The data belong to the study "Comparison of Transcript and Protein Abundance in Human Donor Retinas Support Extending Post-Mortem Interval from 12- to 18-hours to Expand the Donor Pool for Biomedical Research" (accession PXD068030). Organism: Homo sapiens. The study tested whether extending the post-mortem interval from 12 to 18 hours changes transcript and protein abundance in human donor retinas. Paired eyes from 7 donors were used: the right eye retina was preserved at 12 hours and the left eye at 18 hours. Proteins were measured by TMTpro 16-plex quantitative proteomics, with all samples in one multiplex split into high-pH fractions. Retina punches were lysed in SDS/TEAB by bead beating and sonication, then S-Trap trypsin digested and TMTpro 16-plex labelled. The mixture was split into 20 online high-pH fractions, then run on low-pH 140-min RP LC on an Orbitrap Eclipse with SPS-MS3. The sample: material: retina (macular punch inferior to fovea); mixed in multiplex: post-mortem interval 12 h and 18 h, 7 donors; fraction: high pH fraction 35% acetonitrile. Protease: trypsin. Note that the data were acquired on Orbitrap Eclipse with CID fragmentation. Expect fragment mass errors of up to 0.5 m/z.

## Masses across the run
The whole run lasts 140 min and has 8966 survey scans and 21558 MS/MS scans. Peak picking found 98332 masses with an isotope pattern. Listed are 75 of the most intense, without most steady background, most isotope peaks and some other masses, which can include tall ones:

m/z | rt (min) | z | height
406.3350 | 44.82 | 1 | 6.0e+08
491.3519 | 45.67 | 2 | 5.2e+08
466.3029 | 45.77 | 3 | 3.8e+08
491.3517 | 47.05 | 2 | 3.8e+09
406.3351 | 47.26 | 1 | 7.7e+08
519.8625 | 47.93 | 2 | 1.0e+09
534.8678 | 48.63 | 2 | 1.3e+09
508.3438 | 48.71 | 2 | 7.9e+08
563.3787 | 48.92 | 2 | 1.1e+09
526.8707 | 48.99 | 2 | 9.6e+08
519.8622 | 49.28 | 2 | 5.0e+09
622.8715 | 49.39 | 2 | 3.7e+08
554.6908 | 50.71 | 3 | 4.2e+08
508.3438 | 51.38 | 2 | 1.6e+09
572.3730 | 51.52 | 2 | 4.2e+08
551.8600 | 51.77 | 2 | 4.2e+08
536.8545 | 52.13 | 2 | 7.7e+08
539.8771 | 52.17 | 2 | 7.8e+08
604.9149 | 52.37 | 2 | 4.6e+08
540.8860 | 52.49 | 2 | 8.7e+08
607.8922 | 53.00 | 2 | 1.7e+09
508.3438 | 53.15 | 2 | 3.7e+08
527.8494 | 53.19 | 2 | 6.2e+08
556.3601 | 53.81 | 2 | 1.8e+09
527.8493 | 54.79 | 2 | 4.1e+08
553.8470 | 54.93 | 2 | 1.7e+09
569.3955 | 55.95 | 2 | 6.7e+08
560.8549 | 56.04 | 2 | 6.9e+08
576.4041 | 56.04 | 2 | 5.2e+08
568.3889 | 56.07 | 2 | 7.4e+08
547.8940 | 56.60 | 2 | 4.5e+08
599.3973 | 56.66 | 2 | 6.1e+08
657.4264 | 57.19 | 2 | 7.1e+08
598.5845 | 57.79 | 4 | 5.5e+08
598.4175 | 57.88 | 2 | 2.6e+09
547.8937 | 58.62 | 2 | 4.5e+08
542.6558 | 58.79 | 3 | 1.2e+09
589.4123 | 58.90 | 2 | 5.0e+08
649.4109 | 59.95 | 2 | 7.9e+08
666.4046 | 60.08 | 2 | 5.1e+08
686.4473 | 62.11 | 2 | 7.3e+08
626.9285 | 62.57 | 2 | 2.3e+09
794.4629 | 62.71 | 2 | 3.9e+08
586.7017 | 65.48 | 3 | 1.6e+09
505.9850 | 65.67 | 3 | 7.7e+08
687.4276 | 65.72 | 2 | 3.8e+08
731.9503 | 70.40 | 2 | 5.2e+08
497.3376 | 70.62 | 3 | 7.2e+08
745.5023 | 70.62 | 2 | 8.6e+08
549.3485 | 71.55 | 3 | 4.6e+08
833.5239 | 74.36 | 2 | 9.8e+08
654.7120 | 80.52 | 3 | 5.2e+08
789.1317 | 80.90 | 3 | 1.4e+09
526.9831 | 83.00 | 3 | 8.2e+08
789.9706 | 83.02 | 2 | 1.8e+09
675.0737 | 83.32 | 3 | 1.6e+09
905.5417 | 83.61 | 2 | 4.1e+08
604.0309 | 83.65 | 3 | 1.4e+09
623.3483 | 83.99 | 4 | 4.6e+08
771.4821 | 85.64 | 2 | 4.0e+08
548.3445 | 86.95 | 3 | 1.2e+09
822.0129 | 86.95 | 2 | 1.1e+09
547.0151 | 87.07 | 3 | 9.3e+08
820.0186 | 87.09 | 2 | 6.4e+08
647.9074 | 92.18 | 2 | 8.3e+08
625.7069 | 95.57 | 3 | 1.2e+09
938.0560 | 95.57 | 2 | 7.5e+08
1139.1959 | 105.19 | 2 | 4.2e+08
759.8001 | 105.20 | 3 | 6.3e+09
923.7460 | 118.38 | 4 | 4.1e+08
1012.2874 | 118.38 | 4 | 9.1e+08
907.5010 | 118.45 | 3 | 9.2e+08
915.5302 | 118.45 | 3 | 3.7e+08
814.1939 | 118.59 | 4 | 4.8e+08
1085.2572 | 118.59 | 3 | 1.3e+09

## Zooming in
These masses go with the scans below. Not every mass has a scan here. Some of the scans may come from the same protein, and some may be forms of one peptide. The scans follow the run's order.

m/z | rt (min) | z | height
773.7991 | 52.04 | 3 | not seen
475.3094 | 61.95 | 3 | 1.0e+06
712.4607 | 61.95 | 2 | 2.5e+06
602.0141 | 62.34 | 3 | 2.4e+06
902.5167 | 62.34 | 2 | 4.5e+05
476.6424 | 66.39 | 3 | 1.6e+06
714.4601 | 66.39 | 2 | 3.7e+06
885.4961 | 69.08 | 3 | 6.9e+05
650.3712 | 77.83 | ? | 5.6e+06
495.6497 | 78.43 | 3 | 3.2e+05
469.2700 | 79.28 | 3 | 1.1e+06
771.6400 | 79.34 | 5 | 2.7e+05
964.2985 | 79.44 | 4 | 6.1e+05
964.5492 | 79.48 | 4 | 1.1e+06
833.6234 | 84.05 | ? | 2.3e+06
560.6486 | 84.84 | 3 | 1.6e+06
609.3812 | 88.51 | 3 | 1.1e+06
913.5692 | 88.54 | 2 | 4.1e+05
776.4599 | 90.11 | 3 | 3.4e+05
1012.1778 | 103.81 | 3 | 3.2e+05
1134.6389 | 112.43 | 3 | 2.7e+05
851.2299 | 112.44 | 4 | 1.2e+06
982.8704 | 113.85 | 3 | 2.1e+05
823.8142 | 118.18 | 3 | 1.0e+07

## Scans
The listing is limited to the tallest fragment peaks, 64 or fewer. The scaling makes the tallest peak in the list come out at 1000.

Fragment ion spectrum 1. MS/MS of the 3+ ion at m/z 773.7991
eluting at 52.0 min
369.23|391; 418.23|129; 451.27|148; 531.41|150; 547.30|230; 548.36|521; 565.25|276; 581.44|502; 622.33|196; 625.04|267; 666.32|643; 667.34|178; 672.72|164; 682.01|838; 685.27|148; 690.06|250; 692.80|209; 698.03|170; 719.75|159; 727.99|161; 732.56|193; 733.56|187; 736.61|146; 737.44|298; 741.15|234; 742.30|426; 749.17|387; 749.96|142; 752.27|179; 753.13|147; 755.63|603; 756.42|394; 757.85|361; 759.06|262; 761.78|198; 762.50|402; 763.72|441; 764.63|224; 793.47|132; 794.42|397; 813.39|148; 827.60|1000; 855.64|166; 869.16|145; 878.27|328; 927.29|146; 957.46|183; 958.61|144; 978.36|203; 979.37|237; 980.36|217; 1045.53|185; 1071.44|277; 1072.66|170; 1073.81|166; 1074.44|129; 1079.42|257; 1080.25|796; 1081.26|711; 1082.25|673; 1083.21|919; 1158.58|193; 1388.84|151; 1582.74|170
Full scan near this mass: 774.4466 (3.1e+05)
Candidates, best first: {"[TMTpro]-K[TMTpro]PLTLSNYQTNK[TMTpro]": 0.99}
Protein: Cystatin-B (CSTB, P04080)
Peak annotations:
369.23,b1++
418.23,b2++
451.27,y1
547.30,y2-H2O
565.25,y2
581.44,b5++
625.04,b6++
666.32,y3
667.34,y3 M+1
682.01,b7++
737.44,b1
763.72,b8++
794.42,y4
827.60,b9++
869.16,b10-H2O++
878.27,b10++
957.46,y5
1071.44,y6
1158.58,y7
1582.74,y11

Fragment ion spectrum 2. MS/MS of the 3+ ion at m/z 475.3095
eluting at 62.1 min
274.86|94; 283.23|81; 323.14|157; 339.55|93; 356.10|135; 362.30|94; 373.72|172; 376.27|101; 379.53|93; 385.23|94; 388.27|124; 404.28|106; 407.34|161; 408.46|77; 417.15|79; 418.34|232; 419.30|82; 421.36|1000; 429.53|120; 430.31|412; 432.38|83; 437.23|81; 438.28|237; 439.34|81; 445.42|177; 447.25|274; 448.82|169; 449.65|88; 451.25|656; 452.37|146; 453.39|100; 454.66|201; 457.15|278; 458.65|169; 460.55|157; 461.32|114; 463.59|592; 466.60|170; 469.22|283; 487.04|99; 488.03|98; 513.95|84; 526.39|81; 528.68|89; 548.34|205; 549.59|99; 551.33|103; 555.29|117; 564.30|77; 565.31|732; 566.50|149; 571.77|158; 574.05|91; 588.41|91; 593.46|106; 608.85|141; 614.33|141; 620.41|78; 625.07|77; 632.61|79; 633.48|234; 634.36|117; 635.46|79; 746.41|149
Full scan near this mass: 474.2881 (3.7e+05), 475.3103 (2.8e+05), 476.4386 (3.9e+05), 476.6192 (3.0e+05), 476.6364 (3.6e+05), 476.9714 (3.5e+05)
Candidates, best first: {"[TMTpro]-GILGTLNK[TMTpro]": 0.95}
Protein: Shootin-1 (SHTN1, A0MZ66)
Peak annotations:
323.14,b4++
362.30,b1
373.72,b5++
421.36,b6-H2O++
430.31,b6++
447.25,a2
451.25,y1
452.37,y1 M+1
565.31,y2
566.50,y2 M+1
588.41,b3
746.41,b5

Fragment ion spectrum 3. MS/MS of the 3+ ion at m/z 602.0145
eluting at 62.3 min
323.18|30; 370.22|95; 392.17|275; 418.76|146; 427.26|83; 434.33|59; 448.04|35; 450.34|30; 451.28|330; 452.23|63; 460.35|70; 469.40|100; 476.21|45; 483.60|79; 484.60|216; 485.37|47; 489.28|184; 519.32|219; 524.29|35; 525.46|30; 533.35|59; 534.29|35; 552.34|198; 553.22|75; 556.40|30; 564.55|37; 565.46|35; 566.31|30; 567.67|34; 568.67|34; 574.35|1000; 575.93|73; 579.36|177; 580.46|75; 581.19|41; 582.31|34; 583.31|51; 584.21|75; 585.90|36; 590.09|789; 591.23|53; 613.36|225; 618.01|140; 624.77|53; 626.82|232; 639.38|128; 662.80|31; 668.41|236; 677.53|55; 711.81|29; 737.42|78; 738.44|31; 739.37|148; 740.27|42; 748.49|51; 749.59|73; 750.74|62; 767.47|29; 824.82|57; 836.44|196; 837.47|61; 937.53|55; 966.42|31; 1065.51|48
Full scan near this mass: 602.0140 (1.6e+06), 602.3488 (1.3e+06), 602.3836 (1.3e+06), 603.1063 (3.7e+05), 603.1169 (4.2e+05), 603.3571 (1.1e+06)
Candidates, best first: {"[TMTpro]-FTALVTQC[Carbamidomethyl]QK[TMTpro]": 0.99}
Protein: NAD(P)H-hydrate epimerase (NAXE, Q8NCW5)
Peak annotations:
370.22,y3++
418.76,b5++
451.28,y1
469.40,b6++
484.60,y5++
533.35,b7++
579.36,y2
580.46,y2 M+1
613.36,b8++
626.82,y8++
737.42,b4
738.44,b4 M+1
739.37,y3
740.27,y3 M+1
836.44,b5
837.47,b5 M+1
937.53,b6
1065.51,b7

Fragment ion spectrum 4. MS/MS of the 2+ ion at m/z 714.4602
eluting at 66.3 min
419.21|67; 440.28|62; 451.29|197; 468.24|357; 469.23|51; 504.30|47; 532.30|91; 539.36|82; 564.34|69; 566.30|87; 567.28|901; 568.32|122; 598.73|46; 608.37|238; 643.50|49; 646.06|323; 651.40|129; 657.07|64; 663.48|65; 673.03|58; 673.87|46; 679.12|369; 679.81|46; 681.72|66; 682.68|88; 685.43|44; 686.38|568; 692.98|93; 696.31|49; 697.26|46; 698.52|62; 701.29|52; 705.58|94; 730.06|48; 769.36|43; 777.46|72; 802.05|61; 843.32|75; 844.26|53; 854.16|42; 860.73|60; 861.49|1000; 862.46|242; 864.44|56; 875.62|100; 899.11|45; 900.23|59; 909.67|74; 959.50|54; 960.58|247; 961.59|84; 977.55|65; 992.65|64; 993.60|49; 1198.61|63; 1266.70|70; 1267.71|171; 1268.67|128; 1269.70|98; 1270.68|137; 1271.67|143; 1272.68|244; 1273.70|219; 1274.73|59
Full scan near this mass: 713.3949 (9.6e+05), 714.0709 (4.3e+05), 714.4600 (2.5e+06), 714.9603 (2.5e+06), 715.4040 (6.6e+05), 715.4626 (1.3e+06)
Candidates, best first: {"[TMTpro]-YVPLSLK[TMTpro]": 0.95}
Protein: Cytosolic acyl coenzyme A thioester hydrolase (ACOT7, O00154)
Peak annotations:
440.28,a1
451.29,y1
468.24,b1
469.23,b1 M+1
539.36,a2
564.34,y2
567.28,b2
568.32,b2 M+1
651.40,y3
705.58,parent-H2O++
777.46,b4
861.49,y5
862.46,y5 M+1
864.44,b5
959.50,b6-H2O
960.58,y6
961.59,y6 M+1
977.55,b6

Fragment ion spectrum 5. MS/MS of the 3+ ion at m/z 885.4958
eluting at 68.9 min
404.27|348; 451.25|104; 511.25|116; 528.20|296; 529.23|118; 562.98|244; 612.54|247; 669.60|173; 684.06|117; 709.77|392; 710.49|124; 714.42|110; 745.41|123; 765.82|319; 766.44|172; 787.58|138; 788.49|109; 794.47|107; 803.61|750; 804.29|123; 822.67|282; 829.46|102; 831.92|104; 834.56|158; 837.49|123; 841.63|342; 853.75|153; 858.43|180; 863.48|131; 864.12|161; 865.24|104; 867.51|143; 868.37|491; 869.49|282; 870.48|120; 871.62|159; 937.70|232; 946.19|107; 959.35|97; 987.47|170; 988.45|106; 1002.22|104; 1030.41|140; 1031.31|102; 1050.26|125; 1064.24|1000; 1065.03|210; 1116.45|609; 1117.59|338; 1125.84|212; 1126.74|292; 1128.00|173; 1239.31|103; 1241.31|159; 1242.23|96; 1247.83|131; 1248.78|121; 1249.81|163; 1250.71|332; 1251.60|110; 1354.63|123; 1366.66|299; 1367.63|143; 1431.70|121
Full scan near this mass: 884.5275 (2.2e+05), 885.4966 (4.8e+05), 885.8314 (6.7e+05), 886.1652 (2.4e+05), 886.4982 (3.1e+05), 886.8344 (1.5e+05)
Candidates, best first: {"[TMTpro]-VPVNWSHVNK[TMTpro]PPYPALGGN": 0.90}
Protein: Plastin-1 (PLS1, Q14651)
Peak annotations:
404.27,b1
511.25,y6-NH3
528.20,y6
529.23,y6 M+1
562.98,b7++
612.54,b8++
669.60,b9++
709.77,b13+++
714.42,b4
765.82,y12++ or b15+++
803.61,b16+++
822.67,b17+++
834.56,y13++
841.63,b18+++
987.47,b6
988.45,b6 M+1
1064.24,b13++
1431.70,y11

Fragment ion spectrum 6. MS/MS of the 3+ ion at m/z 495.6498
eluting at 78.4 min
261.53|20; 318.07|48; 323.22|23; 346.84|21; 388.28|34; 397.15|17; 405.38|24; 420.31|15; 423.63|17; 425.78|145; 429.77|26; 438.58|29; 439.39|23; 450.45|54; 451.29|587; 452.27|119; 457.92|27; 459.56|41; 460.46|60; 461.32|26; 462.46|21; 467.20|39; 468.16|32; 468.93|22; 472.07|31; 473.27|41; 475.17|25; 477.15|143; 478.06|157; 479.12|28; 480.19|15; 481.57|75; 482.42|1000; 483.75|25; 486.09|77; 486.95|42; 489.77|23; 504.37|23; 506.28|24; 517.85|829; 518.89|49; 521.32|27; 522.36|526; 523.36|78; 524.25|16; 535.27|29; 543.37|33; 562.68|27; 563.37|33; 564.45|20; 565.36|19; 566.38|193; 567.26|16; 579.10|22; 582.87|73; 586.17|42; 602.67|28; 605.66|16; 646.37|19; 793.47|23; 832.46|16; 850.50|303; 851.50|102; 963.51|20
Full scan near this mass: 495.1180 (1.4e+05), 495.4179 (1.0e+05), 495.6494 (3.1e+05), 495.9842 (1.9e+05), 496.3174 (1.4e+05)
Candidates, best first: {"[TMTpro]-M[Oxidation]LALTLAK[TMTpro]": 0.55}
Protein: Meiosis inhibitor protein 1 (MEI1, Q5TIA1), if the peptide is right
Peak annotations:
425.78,b5++ or y5++
451.29,y1
482.42,b6++
504.37,y2-H2O
517.85,b7++ or y7++
522.36,y2
523.36,y2 M+1
850.50,b5
851.50,b5 M+1
963.51,b6

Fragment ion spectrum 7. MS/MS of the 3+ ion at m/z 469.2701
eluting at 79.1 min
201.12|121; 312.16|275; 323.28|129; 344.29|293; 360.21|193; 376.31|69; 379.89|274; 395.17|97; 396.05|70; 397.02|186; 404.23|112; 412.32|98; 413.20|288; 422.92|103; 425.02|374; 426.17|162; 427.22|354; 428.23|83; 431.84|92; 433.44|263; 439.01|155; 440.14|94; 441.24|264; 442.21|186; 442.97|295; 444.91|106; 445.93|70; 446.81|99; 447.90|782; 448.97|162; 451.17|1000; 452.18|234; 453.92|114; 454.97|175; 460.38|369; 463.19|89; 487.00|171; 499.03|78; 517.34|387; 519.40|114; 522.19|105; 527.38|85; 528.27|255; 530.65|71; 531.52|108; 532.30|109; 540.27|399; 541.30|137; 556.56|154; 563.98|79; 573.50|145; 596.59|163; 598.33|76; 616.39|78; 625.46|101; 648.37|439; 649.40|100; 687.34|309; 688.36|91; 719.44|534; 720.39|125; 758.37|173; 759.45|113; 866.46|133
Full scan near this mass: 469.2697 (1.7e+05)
Candidates, best first: {"[TMTpro]-VLMAFLDHR": 0.99}
Protein: Exportin-T (XPOT, O43592)
Peak annotations:
312.16,y2
344.29,y5++
360.21,b4++
376.31,a1
379.89,y6++
404.23,b1
425.02,b5-H2O++
427.22,y3
428.23,y3 M+1
517.34,b2
540.27,y4
541.30,y4 M+1
616.39,b8++
648.37,b3
649.40,b3 M+1
687.34,y5
688.36,y5 M+1
719.44,b4
720.39,b4 M+1
758.37,y6
866.46,b5

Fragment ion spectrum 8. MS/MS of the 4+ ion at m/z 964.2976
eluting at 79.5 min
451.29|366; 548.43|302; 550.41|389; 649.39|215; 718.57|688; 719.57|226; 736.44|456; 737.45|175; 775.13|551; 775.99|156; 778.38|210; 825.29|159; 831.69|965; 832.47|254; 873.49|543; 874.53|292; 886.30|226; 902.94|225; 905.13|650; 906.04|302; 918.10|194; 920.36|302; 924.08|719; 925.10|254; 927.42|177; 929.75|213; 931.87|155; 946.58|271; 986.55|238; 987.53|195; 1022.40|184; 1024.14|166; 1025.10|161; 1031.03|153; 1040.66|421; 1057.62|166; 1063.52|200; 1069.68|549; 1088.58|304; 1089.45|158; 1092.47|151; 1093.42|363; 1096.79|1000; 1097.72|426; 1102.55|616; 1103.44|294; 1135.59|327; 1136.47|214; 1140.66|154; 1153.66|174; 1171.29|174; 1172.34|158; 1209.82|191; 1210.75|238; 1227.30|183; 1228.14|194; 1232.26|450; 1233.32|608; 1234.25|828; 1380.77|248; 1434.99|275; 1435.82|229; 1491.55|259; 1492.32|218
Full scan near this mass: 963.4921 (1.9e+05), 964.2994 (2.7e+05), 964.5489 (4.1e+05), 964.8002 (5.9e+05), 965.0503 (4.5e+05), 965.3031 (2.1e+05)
Candidates, best first: {"[TMTpro]-MIGGK[TMTpro]PQDIIFTSGGTESNNLVIHSVVK[TMTpro]": 0.99}
Protein: Selenocysteine lyase (SCLY, Q96I15)
Peak annotations:
451.29,y1
548.43,b5++
550.41,y2
649.39,y3
718.57,b8++
736.44,y4
737.45,y4 M+1
775.13,b9++
831.69,b10++
873.49,y5
874.53,y5 M+1
905.13,b11++
929.75,y15++
986.55,y6
1102.55,b26+++ or y26+++
1135.59,b27+++
1140.66,y27+++
1153.66,y19++
1171.29,b17++
1434.99,b22++
1491.55,b23++

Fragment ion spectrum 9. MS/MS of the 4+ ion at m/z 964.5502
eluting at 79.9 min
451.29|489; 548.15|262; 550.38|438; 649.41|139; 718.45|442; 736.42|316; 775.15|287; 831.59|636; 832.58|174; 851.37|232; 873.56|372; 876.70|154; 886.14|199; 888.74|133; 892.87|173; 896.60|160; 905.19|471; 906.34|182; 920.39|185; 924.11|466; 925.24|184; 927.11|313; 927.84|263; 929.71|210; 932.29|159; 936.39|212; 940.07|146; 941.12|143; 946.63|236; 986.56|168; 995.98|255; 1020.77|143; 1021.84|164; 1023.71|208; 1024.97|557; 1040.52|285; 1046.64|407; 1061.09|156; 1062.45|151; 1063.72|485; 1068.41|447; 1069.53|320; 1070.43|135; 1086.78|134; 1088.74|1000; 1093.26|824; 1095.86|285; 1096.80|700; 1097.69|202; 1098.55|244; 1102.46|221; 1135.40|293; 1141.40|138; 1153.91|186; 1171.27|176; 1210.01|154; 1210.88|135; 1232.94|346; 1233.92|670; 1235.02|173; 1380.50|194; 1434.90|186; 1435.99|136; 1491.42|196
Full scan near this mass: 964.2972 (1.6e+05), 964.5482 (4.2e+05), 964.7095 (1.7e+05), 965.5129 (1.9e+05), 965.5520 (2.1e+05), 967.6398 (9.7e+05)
Candidates, best first: {"[TMTpro]-MIGGK[TMTpro]PQDIIFTSGGTESNNLVIHSVVK[TMTpro] isolated at M+1": 0.90}
Protein: Selenocysteine lyase (SCLY, Q96I15)
Peak annotations:
451.29,y1
550.38,y2
649.41,y3
718.45,b8++ or y4-H2O
736.42,y4
775.15,b9++
831.59,b10++
873.56,y5
905.19,b11++
929.71,y15++
986.56,y6
1023.71,y17++
1040.52,b24+++
1153.91,y19++
1171.27,b17++
1380.50,y23++
1434.90,b22++
1491.42,b23++

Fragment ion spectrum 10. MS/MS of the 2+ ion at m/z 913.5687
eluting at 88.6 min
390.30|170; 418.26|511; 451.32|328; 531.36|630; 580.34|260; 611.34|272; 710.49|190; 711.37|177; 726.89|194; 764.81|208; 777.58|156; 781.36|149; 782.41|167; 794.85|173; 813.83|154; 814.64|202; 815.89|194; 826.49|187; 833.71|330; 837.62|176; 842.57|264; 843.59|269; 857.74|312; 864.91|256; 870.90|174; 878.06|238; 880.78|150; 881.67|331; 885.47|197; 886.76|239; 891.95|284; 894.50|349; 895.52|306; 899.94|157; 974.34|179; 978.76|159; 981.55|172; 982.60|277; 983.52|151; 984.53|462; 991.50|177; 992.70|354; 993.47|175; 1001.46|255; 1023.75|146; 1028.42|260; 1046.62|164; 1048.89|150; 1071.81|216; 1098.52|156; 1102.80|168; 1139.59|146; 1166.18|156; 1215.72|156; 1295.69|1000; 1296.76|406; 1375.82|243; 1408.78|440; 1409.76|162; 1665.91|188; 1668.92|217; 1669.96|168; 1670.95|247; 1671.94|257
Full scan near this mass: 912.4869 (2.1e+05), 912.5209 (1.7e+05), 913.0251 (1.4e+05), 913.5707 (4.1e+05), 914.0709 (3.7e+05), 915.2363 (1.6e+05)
Candidates, best first: {"[TMTpro]-ILPTIGFSIEK[TMTpro]": 0.99}
Protein: ADP-ribosylation factor-like protein 6 (ARL6, Q9H0F7)
Peak annotations:
390.30,a1
418.26,b1
451.32,y1
531.36,b2
580.34,y2
842.57,b5
984.53,y6
1046.62,b7
1295.69,y9
1296.76,y9 M+1
1375.82,b10
1408.78,y10
1409.76,y10 M+1

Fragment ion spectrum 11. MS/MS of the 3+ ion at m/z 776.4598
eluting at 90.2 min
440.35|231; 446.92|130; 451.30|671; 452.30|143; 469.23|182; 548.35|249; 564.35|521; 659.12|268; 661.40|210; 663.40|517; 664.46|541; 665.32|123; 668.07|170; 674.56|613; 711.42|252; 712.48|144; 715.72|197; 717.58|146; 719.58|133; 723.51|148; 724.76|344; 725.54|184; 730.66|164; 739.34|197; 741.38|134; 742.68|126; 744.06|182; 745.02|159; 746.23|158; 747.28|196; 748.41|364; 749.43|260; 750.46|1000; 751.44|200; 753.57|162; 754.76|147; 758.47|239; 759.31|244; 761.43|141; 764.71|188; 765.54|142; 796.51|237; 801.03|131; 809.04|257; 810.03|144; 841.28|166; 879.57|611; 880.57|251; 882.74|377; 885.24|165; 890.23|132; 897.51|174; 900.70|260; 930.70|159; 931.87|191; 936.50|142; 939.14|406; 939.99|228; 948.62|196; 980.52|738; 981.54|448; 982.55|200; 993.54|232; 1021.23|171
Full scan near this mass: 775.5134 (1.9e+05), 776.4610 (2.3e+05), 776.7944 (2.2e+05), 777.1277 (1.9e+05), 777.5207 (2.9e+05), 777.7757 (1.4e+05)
Candidates, best first: {"[TMTpro]-VQFTSLPGSLNPAFLK[TMTpro]": 0.90}
Protein: Ubinuclein-1 (UBN1, Q9NPG3)
Peak annotations:
451.30,y1
452.30,y1 M+1
564.35,y2
661.40,b3-H2O
668.07,b10++
674.56,y10++
711.42,y3
712.48,y3 M+1
724.76,b11++
809.04,b13++
879.57,y5
880.57,y5 M+1
882.74,b14++
939.14,b15++
980.52,b6
981.54,b6 M+1
993.54,y6

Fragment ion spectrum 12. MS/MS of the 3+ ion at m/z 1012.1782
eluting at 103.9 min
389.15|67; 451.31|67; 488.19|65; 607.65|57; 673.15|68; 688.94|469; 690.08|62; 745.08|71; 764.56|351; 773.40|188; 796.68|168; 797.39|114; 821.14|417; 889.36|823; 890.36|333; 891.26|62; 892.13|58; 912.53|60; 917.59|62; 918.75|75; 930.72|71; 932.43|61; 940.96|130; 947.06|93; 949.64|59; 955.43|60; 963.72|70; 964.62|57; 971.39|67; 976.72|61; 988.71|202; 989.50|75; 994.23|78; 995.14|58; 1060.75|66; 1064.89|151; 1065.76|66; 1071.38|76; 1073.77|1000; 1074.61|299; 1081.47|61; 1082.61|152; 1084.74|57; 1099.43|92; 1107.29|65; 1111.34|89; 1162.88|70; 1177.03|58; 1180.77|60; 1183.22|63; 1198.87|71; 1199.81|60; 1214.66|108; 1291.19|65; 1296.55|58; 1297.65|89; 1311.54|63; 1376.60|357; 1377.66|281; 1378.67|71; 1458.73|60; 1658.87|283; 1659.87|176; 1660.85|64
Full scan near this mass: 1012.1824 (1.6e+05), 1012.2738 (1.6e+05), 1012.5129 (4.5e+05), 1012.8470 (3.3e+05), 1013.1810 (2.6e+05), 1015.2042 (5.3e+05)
Candidates, best first: {"[TMTpro]-LLSYMGLDFNSLPYQVPTSDEGGAR": 0.90}
Protein: Calcium-binding and coiled-coil domain-containing protein 2 (CALCOCO2, Q13137)
Peak annotations:
688.94,y13++
773.40,b11++
821.14,b12-H2O++
889.36,y9
890.36,y9 M+1
912.53,b5
971.39,y10-NH3
1064.89,b16-H2O++
1073.77,b16++
1082.61,b7
1099.43,y11-NH3
1376.60,y13
1377.66,y13 M+1
1458.73,b10
1658.87,b12
1659.87,b12 M+1

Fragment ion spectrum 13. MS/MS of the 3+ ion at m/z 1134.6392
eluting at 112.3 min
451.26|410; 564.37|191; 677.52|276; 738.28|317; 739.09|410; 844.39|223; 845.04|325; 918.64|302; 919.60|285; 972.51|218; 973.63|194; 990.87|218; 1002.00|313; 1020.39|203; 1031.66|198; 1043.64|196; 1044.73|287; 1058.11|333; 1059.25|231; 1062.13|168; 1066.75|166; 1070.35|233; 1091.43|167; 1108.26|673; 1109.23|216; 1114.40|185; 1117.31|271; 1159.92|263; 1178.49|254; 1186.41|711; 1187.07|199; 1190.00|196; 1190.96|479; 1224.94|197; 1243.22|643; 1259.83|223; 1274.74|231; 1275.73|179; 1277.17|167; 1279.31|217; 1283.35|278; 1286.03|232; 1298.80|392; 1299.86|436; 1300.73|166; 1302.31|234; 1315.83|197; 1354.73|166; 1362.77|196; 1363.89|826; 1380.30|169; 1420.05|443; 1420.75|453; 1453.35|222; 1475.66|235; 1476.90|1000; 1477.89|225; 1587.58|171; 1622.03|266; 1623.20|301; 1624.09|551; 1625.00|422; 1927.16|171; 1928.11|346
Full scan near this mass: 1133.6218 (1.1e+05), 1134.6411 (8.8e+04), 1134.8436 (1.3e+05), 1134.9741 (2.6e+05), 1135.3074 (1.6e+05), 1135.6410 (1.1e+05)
Candidates, best first: {"[TMTpro]-MEYEWK[TMTpro]PDEQGLQQILQLLK[TMTpro]": 0.99}
Protein: Transportin-1 (TNPO1, Q92973)
Peak annotations:
451.26,y1
564.37,y2
677.52,y3
738.28,b6++
844.39,b8++
918.64,y5
1031.66,y6
1043.64,b5
1058.11,b12++
1159.92,y7
1186.41,b14++
1420.05,b18++
1475.66,b6
1927.16,y14

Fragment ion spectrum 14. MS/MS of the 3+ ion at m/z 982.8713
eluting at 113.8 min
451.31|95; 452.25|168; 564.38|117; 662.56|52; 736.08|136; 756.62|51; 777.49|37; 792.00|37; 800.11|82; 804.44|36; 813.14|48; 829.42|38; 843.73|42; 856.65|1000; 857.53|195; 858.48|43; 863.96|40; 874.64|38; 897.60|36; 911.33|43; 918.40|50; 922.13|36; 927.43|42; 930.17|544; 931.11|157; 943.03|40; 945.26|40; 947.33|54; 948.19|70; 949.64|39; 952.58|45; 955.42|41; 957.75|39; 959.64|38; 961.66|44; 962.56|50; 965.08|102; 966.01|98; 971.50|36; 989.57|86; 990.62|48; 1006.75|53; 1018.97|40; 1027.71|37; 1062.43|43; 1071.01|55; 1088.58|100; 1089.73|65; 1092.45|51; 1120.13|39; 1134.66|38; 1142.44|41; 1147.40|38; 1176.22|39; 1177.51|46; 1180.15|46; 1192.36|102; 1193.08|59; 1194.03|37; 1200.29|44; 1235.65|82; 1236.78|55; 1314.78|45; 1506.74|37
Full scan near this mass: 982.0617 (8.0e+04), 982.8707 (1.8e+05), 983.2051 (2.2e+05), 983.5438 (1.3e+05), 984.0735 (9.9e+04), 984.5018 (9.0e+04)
Candidates, best first: {"[TMTpro]-M[Oxidation]PPSASAVDFFQLFVPDNVLK[TMTpro]": 0.90}
Protein: PiggyBac transposable element-derived protein 5 (PGBD5, Q8N414)
Peak annotations:
451.31,y1
452.25,b1
564.38,y2
736.08,b11++
777.49,y4
800.11,b12++
804.44,b5
856.65,b13++
930.17,b14++
962.56,b7
989.57,y6
990.62,y6 M+1
1088.58,y7
1089.73,y7 M+1
1192.36,b19++
1235.65,y8
1236.78,y8 M+1

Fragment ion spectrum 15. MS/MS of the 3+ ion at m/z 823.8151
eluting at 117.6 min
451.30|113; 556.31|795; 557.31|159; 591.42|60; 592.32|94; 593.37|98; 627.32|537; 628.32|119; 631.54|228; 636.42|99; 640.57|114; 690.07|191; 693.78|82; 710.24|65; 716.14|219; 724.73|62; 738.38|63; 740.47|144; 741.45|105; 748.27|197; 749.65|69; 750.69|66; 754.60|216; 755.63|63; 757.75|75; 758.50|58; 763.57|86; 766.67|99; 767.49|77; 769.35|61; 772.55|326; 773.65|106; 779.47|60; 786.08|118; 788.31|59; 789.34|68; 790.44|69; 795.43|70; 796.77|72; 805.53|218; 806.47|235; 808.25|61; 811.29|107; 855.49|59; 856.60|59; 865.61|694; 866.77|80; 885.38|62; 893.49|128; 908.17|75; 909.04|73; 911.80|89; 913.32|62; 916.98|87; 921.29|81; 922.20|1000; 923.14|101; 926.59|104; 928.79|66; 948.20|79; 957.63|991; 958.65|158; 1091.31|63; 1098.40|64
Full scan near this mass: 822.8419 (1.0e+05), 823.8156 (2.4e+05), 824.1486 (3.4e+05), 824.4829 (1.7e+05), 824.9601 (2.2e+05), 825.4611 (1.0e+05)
Candidates, best first: {"[TMTpro]-SISTSLPVLDLIDAIAPNAVR": 0.90}
Protein: Plastin-1 (PLS1, Q14651)
Peak annotations:
556.31,y5
557.31,y5 M+1
592.32,b3
627.32,y6
628.32,y6 M+1
716.14,b11++
740.47,y7
763.57,b12-H2O++
772.55,b12++
865.61,b14++
893.49,b6
922.20,b15++
926.59,y9
957.63,b16++

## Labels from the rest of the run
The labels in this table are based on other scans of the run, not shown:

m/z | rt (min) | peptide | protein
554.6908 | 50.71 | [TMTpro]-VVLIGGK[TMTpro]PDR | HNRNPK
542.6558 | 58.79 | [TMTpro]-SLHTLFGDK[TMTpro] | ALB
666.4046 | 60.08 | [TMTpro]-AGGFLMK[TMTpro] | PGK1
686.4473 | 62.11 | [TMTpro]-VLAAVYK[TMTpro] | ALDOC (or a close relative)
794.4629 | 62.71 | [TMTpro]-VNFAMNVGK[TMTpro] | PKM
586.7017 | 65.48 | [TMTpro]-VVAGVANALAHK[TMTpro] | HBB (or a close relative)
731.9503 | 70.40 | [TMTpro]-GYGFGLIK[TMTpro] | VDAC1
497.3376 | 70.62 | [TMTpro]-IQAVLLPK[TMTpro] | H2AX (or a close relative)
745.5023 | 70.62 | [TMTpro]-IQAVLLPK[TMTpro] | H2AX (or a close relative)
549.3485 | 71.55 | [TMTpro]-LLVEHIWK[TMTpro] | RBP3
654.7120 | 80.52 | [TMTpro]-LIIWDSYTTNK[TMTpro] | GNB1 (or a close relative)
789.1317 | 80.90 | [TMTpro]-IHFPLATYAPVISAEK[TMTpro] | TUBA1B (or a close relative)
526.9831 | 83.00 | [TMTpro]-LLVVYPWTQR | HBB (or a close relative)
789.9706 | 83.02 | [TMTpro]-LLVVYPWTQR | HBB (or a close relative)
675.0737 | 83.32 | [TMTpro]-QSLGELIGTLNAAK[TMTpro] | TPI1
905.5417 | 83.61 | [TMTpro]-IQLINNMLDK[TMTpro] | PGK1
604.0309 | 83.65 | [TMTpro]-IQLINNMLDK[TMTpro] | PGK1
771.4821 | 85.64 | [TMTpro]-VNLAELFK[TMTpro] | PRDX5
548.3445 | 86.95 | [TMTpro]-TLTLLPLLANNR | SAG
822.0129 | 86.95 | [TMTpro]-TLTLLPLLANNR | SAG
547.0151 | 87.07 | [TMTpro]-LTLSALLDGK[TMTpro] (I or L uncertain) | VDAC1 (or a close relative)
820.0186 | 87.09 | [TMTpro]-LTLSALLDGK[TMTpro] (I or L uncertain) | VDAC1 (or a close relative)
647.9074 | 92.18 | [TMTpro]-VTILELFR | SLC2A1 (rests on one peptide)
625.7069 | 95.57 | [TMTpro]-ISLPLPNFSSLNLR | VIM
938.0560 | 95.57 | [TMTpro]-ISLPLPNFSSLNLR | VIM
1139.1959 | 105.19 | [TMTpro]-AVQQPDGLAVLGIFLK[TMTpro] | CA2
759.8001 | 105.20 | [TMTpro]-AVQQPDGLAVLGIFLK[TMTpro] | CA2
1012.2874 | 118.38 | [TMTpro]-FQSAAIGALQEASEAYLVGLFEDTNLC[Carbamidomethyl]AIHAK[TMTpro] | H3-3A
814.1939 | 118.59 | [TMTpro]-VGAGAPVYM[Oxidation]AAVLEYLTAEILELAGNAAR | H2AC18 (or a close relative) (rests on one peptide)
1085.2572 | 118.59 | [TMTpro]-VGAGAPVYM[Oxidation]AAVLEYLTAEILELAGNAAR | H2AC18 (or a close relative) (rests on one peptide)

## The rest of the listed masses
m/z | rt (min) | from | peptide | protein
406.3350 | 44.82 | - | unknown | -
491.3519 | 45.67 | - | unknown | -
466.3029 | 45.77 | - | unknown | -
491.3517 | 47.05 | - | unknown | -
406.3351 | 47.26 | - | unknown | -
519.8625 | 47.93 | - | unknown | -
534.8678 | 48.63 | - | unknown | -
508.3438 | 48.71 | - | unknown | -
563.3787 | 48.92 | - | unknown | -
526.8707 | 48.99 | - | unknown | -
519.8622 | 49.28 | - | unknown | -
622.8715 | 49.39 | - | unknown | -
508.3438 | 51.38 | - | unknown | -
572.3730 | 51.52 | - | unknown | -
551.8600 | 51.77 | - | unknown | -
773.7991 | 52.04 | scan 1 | [TMTpro]-K[TMTpro]PLTLSNYQTNK[TMTpro] | CSTB
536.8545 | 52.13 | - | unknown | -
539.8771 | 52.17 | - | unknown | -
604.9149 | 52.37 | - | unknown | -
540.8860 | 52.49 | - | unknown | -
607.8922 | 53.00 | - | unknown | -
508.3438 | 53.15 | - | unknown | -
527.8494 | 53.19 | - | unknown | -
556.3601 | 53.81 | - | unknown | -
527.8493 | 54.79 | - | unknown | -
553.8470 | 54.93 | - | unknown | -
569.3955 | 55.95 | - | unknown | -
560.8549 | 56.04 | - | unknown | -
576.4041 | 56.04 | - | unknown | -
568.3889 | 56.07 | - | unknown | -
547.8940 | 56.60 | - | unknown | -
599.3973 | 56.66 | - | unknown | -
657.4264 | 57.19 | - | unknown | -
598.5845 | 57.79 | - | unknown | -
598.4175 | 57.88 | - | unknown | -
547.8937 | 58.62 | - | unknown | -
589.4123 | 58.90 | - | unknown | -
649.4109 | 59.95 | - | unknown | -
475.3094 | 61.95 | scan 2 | [TMTpro]-GILGTLNK[TMTpro] | SHTN1
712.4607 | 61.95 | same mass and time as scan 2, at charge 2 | [TMTpro]-GILGTLNK[TMTpro] | SHTN1
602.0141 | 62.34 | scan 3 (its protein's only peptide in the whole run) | [TMTpro]-FTALVTQC[Carbamidomethyl]QK[TMTpro] | NAXE (rests on one peptide)
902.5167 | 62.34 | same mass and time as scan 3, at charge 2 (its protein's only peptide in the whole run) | [TMTpro]-FTALVTQC[Carbamidomethyl]QK[TMTpro] | NAXE (rests on one peptide)
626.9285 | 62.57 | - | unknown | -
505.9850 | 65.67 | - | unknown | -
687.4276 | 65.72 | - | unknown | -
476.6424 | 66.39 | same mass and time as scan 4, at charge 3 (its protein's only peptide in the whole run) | [TMTpro]-YVPLSLK[TMTpro] | ACOT7 (rests on one peptide)
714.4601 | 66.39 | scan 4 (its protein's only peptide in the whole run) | [TMTpro]-YVPLSLK[TMTpro] | ACOT7 (rests on one peptide)
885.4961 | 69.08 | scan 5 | [TMTpro]-VPVNWSHVNK[TMTpro]PPYPALGGN | PLS1
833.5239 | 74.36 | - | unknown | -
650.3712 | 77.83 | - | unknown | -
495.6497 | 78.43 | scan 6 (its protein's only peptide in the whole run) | [TMTpro]-M[Oxidation]LALTLAK[TMTpro] (uncertain) | MEI1, if the peptide is right (rests on one peptide)
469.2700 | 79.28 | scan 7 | [TMTpro]-VLMAFLDHR | XPOT
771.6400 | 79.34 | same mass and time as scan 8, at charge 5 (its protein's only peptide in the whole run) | [TMTpro]-MIGGK[TMTpro]PQDIIFTSGGTESNNLVIHSVVK[TMTpro] | SCLY (rests on one peptide)
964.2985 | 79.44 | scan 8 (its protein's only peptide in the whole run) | [TMTpro]-MIGGK[TMTpro]PQDIIFTSGGTESNNLVIHSVVK[TMTpro] | SCLY (rests on one peptide)
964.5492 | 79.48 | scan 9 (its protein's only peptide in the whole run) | [TMTpro]-MIGGK[TMTpro]PQDIIFTSGGTESNNLVIHSVVK[TMTpro] isolated at M+1 | SCLY (rests on one peptide)
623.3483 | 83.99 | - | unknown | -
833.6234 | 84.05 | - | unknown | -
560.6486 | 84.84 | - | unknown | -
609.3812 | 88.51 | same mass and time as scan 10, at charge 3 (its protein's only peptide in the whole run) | [TMTpro]-ILPTIGFSIEK[TMTpro] | ARL6 (rests on one peptide)
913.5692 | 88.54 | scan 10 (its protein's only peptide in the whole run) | [TMTpro]-ILPTIGFSIEK[TMTpro] | ARL6 (rests on one peptide)
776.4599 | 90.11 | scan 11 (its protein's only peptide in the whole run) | [TMTpro]-VQFTSLPGSLNPAFLK[TMTpro] | UBN1 (rests on one peptide)
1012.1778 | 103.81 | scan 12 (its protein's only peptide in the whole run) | [TMTpro]-LLSYMGLDFNSLPYQVPTSDEGGAR | CALCOCO2 (rests on one peptide)
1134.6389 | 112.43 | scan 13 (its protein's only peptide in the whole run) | [TMTpro]-MEYEWK[TMTpro]PDEQGLQQILQLLK[TMTpro] | TNPO1 (rests on one peptide)
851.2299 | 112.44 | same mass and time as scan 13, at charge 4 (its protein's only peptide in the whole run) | [TMTpro]-MEYEWK[TMTpro]PDEQGLQQILQLLK[TMTpro] | TNPO1 (rests on one peptide)
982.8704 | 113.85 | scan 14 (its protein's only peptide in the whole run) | [TMTpro]-M[Oxidation]PPSASAVDFFQLFVPDNVLK[TMTpro] | PGBD5 (rests on one peptide)
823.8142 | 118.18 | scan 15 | [TMTpro]-SISTSLPVLDLIDAIAPNAVR | PLS1
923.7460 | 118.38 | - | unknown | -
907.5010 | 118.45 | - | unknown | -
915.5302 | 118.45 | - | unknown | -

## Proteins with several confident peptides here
- Scans 5 and 15: 2 peptides of Plastin-1 (PLS1, Q14651). These scans cover residues 436-454 and 546-566 of its 629 residues.